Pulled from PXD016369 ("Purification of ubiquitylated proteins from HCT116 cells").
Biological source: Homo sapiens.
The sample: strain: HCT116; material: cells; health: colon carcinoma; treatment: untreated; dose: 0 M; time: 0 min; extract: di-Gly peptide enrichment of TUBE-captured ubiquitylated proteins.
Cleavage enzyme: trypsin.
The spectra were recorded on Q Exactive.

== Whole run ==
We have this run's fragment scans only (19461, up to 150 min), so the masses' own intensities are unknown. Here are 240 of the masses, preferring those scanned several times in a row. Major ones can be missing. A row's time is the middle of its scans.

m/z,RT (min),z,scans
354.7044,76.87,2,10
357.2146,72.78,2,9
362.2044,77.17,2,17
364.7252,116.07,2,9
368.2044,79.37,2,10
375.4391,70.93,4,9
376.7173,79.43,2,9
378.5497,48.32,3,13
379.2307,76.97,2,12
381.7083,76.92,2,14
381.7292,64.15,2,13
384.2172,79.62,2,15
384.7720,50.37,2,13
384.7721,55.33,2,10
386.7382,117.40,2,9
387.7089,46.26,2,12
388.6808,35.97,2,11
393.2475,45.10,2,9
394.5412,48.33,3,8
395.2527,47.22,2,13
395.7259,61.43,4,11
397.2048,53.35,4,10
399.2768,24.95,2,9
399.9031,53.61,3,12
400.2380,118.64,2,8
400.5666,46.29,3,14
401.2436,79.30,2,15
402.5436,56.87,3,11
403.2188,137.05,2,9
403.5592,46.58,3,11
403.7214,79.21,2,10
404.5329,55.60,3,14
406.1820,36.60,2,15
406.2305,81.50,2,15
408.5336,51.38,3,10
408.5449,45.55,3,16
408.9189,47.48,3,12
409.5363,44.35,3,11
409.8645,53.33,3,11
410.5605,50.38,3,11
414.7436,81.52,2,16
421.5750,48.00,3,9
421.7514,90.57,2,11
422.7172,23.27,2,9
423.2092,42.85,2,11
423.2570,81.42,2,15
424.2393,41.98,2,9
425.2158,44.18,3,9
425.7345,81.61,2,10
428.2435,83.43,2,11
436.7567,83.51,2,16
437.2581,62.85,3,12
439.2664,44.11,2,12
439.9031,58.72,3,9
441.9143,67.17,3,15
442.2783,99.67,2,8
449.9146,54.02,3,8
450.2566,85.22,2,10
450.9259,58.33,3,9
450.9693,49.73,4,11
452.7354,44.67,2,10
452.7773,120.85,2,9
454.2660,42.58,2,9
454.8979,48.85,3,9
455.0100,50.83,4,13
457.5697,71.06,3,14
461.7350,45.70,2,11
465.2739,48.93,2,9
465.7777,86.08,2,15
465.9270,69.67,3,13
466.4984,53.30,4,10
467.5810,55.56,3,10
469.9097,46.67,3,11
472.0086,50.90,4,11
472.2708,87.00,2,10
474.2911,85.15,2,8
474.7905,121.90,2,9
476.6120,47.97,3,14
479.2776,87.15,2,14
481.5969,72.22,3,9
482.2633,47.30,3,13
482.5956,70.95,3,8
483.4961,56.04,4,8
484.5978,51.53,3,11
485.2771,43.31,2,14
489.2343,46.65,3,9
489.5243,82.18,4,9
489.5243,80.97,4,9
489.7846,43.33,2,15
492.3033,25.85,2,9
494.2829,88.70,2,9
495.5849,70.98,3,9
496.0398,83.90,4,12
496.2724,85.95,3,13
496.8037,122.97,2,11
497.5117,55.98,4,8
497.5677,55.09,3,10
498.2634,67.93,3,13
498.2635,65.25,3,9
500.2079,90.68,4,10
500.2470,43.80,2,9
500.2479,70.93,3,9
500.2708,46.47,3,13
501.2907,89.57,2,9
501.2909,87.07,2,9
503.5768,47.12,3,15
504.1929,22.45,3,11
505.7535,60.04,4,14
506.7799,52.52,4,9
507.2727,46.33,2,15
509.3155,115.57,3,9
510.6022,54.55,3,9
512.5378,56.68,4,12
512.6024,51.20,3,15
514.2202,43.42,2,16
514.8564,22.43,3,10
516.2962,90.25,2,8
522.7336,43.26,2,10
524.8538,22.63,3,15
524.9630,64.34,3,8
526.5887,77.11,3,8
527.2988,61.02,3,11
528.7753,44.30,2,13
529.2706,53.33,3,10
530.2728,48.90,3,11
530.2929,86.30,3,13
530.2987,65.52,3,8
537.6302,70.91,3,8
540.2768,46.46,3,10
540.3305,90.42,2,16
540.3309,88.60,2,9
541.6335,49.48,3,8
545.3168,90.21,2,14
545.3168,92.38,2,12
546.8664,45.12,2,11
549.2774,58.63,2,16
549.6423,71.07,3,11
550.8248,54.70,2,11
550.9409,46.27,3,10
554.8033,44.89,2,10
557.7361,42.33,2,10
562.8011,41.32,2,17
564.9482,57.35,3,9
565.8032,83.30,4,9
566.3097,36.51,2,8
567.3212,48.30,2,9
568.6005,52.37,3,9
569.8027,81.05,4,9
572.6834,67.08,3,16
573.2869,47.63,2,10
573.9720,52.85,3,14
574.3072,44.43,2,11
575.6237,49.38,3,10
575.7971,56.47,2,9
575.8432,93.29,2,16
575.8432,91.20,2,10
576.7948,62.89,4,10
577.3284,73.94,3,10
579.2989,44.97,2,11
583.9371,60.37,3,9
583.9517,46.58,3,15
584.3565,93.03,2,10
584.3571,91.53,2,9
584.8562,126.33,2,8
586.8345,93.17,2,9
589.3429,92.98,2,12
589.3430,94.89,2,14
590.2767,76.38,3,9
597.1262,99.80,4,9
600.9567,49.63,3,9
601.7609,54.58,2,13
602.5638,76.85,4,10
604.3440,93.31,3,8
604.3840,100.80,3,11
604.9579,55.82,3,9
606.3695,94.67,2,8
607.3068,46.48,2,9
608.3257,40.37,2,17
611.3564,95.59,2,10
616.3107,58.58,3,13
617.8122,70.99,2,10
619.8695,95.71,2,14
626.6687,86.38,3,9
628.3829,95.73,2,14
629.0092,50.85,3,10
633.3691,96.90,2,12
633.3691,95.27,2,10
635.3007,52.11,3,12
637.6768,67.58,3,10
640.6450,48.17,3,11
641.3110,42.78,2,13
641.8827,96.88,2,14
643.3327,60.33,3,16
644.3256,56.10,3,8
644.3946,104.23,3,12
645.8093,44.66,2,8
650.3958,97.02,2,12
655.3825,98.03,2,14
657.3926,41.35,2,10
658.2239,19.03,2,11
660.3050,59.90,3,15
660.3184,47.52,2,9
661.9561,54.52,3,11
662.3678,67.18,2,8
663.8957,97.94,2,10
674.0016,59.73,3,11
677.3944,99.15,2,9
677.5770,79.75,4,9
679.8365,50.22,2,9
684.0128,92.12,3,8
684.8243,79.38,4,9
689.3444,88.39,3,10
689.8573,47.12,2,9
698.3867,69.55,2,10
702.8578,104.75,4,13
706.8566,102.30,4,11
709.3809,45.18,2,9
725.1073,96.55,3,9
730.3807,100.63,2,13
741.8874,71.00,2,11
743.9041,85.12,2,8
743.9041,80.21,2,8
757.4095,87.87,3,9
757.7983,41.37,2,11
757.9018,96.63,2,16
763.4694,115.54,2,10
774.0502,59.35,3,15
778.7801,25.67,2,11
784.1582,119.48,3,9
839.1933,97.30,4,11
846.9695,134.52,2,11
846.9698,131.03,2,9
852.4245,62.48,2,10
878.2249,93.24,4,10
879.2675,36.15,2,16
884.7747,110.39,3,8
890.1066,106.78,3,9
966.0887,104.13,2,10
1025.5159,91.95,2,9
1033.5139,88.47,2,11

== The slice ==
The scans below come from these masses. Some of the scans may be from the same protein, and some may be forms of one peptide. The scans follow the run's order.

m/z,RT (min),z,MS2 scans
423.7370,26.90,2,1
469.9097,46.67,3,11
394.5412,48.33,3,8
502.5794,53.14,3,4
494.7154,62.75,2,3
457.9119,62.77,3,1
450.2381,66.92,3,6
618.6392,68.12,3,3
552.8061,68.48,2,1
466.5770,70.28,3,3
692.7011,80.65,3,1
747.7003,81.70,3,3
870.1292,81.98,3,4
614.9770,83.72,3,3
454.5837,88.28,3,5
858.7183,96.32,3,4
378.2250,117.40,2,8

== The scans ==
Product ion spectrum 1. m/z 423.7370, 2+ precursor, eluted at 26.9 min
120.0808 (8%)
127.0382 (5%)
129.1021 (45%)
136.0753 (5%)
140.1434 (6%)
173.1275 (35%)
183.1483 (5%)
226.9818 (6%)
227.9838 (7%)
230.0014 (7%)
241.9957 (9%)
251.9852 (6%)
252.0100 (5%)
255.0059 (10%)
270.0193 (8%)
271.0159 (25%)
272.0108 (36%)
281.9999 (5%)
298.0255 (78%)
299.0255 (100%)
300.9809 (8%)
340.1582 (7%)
Top hit: no reliable match

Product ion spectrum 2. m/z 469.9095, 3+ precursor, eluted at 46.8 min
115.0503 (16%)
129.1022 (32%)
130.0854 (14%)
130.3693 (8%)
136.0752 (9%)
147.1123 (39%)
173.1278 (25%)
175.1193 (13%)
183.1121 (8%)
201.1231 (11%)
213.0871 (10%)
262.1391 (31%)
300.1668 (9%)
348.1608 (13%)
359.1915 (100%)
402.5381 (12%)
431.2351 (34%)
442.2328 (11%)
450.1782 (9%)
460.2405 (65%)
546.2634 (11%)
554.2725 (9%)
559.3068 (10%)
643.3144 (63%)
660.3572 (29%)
Top hit: M[Oxidation]SLK[GG]GTTVTPDK
Match probability: 99%
Close rivals: -
Source protein: Proteasomal ubiquitin receptor ADRM1 (ADRM1, Q16186)
Fragment annotation: 129.1022 y1-H2O | 130.0854 y1-NH3 | 147.1123 y1 | 173.1278 SL-CO internal | 183.1121 SL-H2O internal | 201.1231 SL internal | 213.0871 PD internal | 262.1391 y2 | 300.1668 K[GG]G internal | 348.1608 b3 | 359.1915 y3 | 442.2328 y4-H2O | 460.2405 y4 | 559.3068 y5 | 660.3572 y6

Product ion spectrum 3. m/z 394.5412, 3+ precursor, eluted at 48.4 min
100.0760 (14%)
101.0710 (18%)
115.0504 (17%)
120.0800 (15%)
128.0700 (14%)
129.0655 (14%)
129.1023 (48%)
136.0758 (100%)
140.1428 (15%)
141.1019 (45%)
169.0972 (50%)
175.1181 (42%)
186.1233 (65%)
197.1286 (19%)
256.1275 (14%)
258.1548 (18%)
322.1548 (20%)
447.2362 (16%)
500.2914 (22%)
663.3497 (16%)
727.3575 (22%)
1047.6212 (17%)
Top hit: no confident match

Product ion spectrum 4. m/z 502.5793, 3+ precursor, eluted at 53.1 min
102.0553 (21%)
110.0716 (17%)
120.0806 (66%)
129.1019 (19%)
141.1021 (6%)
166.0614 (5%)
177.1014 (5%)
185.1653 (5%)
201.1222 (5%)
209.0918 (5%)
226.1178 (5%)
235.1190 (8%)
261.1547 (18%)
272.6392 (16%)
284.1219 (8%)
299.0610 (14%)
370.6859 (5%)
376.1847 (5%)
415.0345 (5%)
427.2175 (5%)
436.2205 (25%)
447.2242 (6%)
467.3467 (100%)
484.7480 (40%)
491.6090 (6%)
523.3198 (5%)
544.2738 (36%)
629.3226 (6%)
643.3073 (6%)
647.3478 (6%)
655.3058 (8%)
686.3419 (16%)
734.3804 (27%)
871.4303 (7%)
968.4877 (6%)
Top hit: K[GG]GTVEGFEPADNK
Match probability: 99%
Close rivals: -
Source protein: Signal recognition particle 14 kDa protein (SRP14, P37108)
Fragment annotation: 102.0553 E immonium | 120.0806 F immonium | 129.1019 y1-H2O | 261.1547 y2 | 272.6392 y5++ | 284.1219 PAD internal | 376.1847 y3 | 447.2242 y4 | 544.2738 y5 | 629.3226 b5 | 655.3058 y6-H2O | 686.3419 b6

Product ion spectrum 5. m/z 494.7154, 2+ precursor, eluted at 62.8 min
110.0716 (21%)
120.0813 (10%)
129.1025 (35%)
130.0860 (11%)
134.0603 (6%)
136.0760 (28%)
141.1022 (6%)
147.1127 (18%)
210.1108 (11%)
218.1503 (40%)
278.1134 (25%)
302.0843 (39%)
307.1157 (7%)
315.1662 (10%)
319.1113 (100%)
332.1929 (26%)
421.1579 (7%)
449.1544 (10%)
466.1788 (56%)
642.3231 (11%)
Top hit: no confident match

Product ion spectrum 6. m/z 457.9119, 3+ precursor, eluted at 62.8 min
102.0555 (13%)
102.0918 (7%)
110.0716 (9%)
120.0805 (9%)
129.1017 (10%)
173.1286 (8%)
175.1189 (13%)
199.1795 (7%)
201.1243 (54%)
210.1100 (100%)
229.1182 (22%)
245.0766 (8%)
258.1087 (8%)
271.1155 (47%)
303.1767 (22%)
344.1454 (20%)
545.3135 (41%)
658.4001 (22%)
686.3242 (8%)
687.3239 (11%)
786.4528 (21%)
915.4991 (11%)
Top hit: VEDLEQLK[GG]QR
Match probability: 99%
Close rivals: -
Source protein: Pericentrin (PCNT, O95613)
Fragment annotation: 102.0555 E immonium | 175.1189 y1 | 201.1243 a2 | 229.1182 b2 | 245.0766 ED internal | 258.1087 EQ internal | 303.1767 y2 | 344.1454 b3 | 545.3135 y3 | 658.4001 y4 | 786.4528 y5 | 915.4991 y6

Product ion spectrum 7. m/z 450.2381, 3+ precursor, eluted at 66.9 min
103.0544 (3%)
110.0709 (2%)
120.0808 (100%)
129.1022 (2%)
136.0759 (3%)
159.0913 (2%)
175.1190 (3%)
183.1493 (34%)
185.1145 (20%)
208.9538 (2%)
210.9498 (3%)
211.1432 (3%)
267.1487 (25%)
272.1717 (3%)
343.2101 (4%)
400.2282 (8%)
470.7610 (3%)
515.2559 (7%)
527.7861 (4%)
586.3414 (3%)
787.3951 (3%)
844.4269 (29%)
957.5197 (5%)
Top hit: FFPISK[GG]DQPR
Match probability: 99%
Close rivals: -
Source protein: Translation initiation factor eIF2B subunit epsilon (EIF2B5, Q13144)
Fragment annotation: 120.0808 F immonium | 175.1190 y1 | 183.1493 PI-CO internal | 211.1432 PI internal | 267.1487 a2 | 272.1717 y2 | 400.2282 y3 | 515.2559 y4 | 527.7861 y8++ | 844.4269 y6 | 957.5197 y7

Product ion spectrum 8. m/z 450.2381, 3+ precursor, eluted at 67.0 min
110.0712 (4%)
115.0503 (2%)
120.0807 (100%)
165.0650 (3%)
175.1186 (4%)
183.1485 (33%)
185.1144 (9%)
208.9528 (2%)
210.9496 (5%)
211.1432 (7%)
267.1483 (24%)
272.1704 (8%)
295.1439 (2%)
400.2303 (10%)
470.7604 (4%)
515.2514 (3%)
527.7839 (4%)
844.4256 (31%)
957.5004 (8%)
Same precursor as scan 7 and at about the same time. The peaks in common include scan 7's y1, y2, y3, y4, y6, y7 and y8++.
Top hit: FFPISK[GG]DQPR
Match probability: 99%
Close rivals: -
Source protein: Translation initiation factor eIF2B subunit epsilon (EIF2B5, Q13144)
Fragment annotation: 120.0807 F immonium | 175.1186 y1 | 183.1485 PI-CO internal | 211.1432 PI internal | 267.1483 a2 | 272.1704 y2 | 295.1439 b2 | 400.2303 y3 | 515.2514 y4 | 527.7839 y8++ | 844.4256 y6 | 957.5004 y7

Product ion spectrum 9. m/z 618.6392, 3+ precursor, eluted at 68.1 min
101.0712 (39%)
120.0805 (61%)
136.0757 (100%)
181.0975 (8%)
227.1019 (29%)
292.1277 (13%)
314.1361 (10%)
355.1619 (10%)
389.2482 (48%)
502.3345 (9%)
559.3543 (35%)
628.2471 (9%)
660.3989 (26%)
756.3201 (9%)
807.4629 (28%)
Top hit: AGPESDAQYQFTGIK[GG]K
Match probability: 95%
Close rivals: -
Source protein: ATP synthase F(0) complex subunit k, mitochondrial (ATP5MK, Q96IX5)
Fragment annotation: 101.0712 a2 | 120.0805 F immonium | 136.0757 Y immonium | 227.1019 PE internal | 292.1277 QY internal | 355.1619 b4 | 389.2482 y2 | 502.3345 y3 | 559.3543 y4 | 628.2471 b7 | 660.3989 y5 | 756.3201 b8 | 807.4629 y6

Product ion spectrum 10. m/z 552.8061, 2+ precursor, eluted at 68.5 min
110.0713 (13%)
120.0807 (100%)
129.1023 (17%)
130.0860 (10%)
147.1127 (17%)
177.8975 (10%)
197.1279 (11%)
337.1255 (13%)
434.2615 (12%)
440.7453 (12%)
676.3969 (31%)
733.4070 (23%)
Top hit: [Gln->pyro-Glu]-QLFGK[GG]STVK
Match probability: 99%
Close rivals: -
Source protein: Dual specificity protein phosphatase 14 (DUSP14, O95147)
Fragment annotation: 120.0807 F immonium | 129.1023 y1-H2O | 130.0860 y1-NH3 | 147.1127 y1 | 197.1279 a2 | 434.2615 y4 | 440.7453 y7++ | 676.3969 y5 | 733.4070 y6

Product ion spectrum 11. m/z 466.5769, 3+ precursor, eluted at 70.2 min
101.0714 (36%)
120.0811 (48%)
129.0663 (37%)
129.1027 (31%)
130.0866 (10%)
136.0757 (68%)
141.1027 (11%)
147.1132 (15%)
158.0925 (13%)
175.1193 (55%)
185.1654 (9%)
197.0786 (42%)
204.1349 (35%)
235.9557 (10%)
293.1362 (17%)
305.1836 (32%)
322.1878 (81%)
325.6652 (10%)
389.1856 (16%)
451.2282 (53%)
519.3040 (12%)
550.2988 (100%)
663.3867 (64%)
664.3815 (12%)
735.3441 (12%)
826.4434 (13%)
Top hit: GASNK[GG]YLVEFR
Match probability: 99%
Close rivals: -
Source protein: Proteasomal ubiquitin receptor ADRM1 (ADRM1, Q16186)
Fragment annotation: 101.0714 a2 | 120.0811 F immonium | 129.0663 b2 | 136.0757 Y immonium | 158.0925 y1-NH3 | 175.1193 y1 | 322.1878 y2 | 451.2282 y3 | 550.2988 y4 | 663.3867 y5 | 735.3441 b6 | 826.4434 y6

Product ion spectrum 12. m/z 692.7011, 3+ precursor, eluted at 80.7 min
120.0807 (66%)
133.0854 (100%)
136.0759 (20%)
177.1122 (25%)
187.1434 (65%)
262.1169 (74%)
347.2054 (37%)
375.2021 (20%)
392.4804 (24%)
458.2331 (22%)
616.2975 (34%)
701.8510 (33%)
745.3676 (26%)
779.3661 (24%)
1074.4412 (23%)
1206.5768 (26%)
Top hit: FGGLVLSPVGK[GG]QYASPADR
Match probability: 90%
Close rivals: -
Source protein: 18S rRNA aminocarboxypropyltransferase (TSR3, Q9UJK0)
Fragment annotation: 120.0807 F immonium | 136.0759 Y immonium | 262.1169 b3 | 347.2054 a4 | 375.2021 b4 | 458.2331 y4 | 616.2975 y6 | 701.8510 y12++ | 745.3676 y13++ | 779.3661 y7 | 1206.5768 y10

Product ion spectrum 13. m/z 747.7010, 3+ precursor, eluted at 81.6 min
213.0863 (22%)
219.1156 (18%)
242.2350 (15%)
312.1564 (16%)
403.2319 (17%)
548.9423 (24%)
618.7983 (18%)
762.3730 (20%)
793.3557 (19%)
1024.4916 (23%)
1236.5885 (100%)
Top hit: M[Oxidation]VQTPYGIVPDVYEK[GG]ESR
Match probability: 60%
Close rivals: none of these [40%]
Source protein: Dual specificity protein phosphatase 14 (DUSP14, O95147), if the peptide is right
Fragment annotation: 213.0863 PD internal | 219.1156 a2 | 312.1564 VPD internal | 618.7983 y9++ | 762.3730 y5 | 793.3557 b7 | 1236.5885 y9

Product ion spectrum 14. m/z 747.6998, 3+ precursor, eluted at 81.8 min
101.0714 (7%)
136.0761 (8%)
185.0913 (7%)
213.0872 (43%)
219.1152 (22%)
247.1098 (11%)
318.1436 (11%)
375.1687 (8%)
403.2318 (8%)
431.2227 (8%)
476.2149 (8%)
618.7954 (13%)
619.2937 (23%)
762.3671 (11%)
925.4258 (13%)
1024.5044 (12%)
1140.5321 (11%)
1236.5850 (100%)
Top hit: M[Oxidation]VQTPYGIVPDVYEK[GG]ESR
Match probability: 90%
Close rivals: -
Source protein: Dual specificity protein phosphatase 14 (DUSP14, O95147)
Fragment annotation: 101.0714 Q immonium | 136.0761 Y immonium | 185.0913 PD-CO internal | 213.0872 PD internal | 219.1152 a2 | 247.1098 b2 | 318.1436 PYG internal | 375.1687 b3 | 476.2149 b4 | 618.7954 y9++ | 762.3671 y5 | 925.4258 y6 | 1024.5044 y7 | 1236.5850 y9

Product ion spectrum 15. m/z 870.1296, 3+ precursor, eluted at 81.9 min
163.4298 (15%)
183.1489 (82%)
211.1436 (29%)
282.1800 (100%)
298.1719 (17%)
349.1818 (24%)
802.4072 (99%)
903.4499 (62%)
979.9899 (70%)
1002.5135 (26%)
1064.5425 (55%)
Top hit: LSPIAPAPGFSPSAAK[GG]VTPQIDSSR
Match probability: 90%
Close rivals: -
Source protein: Krueppel-like factor 10 (KLF10, Q13118)
Fragment annotation: 183.1489 PI-CO internal | 211.1436 PI internal | 282.1800 PIA internal | 298.1719 b3 | 349.1818 y3 | 802.4072 y7 | 903.4499 y8 | 979.9899 y18++ | 1002.5135 y9

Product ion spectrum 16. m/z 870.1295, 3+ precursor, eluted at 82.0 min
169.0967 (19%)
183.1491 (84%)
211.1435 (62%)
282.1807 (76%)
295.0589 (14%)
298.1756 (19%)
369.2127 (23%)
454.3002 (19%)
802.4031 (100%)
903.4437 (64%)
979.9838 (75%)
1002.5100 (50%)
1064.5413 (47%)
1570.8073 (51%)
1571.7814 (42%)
Same precursor as scan 15 and at about the same time. Recurring here: scan 15's b3, y7, y8, y9 and y18++.
Top hit: LSPIAPAPGFSPSAAK[GG]VTPQIDSSR
Match probability: 90%
Close rivals: -
Source protein: Krueppel-like factor 10 (KLF10, Q13118)
Fragment annotation: 169.0967 AP internal | 183.1491 PI-CO internal | 211.1435 PI internal | 282.1807 PIA internal | 298.1756 b3 | 369.2127 SPIA internal | 802.4031 y7 | 903.4437 y8 | 979.9838 y18++ | 1002.5100 y9 | 1570.8073 y14

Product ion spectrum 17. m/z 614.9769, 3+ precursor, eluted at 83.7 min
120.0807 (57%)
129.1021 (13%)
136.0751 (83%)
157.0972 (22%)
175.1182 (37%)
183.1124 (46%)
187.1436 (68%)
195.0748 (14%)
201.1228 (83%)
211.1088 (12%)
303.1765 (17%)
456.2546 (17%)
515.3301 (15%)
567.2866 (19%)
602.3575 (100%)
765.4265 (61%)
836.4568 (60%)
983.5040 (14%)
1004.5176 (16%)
Top hit: EVNK[GG]FQM[Oxidation]AYSNLLR
Match probability: 90%
Close rivals: -
Source protein: Signal recognition particle 14 kDa protein (SRP14, P37108)
Fragment annotation: 120.0807 F immonium | 136.0751 Y immonium | 175.1182 y1 | 201.1228 a2 | 211.1088 b2-H2O | 456.2546 VNK[GG] internal | 515.3301 y4 | 567.2866 b4-H2O | 602.3575 y5 | 765.4265 y6 | 836.4568 y7 | 983.5040 y8

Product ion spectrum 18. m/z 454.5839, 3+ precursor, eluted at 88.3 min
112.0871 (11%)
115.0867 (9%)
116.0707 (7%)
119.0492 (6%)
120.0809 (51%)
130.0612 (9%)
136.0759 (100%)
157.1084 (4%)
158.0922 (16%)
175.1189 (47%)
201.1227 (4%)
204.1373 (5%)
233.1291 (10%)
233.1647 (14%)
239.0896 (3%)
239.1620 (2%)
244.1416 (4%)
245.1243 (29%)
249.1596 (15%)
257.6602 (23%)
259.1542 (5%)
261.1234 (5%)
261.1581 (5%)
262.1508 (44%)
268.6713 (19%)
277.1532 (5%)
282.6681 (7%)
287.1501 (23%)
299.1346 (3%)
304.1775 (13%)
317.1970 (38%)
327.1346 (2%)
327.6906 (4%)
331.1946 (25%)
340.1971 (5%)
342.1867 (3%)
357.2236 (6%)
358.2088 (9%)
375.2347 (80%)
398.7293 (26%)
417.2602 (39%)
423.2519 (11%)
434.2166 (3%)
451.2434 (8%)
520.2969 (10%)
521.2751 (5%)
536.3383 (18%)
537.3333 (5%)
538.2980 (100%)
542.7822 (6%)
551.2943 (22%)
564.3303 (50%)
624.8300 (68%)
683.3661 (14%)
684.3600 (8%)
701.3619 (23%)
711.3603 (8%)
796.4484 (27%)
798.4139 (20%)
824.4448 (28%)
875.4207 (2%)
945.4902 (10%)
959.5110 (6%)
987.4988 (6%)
Top hit: LFRFPYYLSR
Match probability: 99%
Close rivals: -
Source protein: Zinc finger protein 579 (ZNF579, Q8NAF0)
Fragment annotation: 112.0871 R-NH3 immonium | 120.0809 F immonium | 136.0759 Y immonium | 157.1084 y1-H2O | 158.0922 y1-NH3 | 175.1189 y1 | 201.1227 LS internal | 233.1291 PY-CO internal | 233.1647 a2 | 244.1416 y2-H2O | 245.1243 y2-NH3 | 249.1596 YL-CO internal | 261.1234 PY internal | 261.1581 b2 | 262.1508 y2 | 277.1532 YL internal | 282.6681 b4++ | 304.1775 FR internal | 327.1346 YY internal | 331.1946 b5++ | 357.2236 y3-H2O | 358.2088 y3-NH3 | 375.2347 y3 | 417.2602 b3 | 451.2434 FRF internal | 521.2751 y4-NH3 | 538.2980 y4 | 542.7822 y8-NH3++ | 551.2943 y8++ | 564.3303 b4 | 624.8300 y9++ | 701.3619 y5 | 796.4484 a6 | 798.4139 y6 | 824.4448 b6 | 945.4902 y7 | 959.5110 a7 | 987.4988 b7

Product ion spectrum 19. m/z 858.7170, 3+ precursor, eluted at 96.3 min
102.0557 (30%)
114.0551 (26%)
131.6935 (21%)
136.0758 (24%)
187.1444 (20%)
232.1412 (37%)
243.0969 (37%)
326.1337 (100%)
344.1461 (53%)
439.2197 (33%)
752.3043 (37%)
Top hit: [Acetyl]-AETLEFNDVYQEVK[GG]GSM[Oxidation]NDGR
Match probability: 90%
Close rivals: -
Source protein: FACT complex subunit SSRP1 (SSRP1, Q08945)
Fragment annotation: 102.0557 E immonium | 114.0551 b1 | 136.0758 Y immonium | 232.1412 y2 | 243.0969 b2 | 326.1337 b3-H2O | 344.1461 b3 | 439.2197 b4-H2O | 752.3043 y7

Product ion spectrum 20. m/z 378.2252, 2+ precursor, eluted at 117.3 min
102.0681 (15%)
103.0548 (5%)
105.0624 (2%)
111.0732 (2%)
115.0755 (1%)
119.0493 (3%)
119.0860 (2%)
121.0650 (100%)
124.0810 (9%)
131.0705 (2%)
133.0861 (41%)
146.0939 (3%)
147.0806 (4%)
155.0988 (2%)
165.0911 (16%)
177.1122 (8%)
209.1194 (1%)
Top hit: no peptide assigned

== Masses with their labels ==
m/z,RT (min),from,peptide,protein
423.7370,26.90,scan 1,no label,-
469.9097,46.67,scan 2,M[Oxidation]SLK[GG]GTTVTPDK,ADRM1
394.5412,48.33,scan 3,no label,-
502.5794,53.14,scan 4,K[GG]GTVEGFEPADNK,SRP14
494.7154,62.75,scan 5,no label,-
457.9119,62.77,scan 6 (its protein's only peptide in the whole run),VEDLEQLK[GG]QR,PCNT (rests on one peptide)
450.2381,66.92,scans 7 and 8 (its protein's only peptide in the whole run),FFPISK[GG]DQPR,EIF2B5 (rests on one peptide)
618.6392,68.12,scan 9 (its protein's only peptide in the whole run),AGPESDAQYQFTGIK[GG]K,ATP5MK (rests on one peptide)
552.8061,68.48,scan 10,[Gln->pyro-Glu]-QLFGK[GG]STVK,DUSP14
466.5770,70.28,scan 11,GASNK[GG]YLVEFR,ADRM1
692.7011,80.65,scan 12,FGGLVLSPVGK[GG]QYASPADR,TSR3
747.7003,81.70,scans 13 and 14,M[Oxidation]VQTPYGIVPDVYEK[GG]ESR,DUSP14
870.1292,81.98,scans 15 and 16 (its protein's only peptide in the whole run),LSPIAPAPGFSPSAAK[GG]VTPQIDSSR,KLF10 (rests on one peptide)
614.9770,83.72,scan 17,EVNK[GG]FQM[Oxidation]AYSNLLR,SRP14
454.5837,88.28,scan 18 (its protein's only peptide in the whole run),LFRFPYYLSR,ZNF579 (rests on one peptide)
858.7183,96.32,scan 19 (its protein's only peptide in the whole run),[Acetyl]-AETLEFNDVYQEVK[GG]GSM[Oxidation]NDGR,SSRP1 (rests on one peptide)
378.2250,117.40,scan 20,"likely a PEG-type polymer or detergent, one of a series 44.026 Da apart in neutral mass",-

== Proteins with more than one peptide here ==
- Scans 2 and 11: 2 peptides of Proteasomal ubiquitin receptor ADRM1 (ADRM1, Q16186). These scans cover residues 17-27 and 31-42 of its 407 residues.
- Scans 4 and 17: 2 peptides of Signal recognition particle 14 kDa protein (SRP14, P37108). These scans cover residues 43-55 and 75-88 of its 136 residues.
- Scans 10 and 14: 2 peptides of Dual specificity protein phosphatase 14 (DUSP14, O95147). These scans cover residues 164-190 of its 198 residues. Scan 13 may belong here too.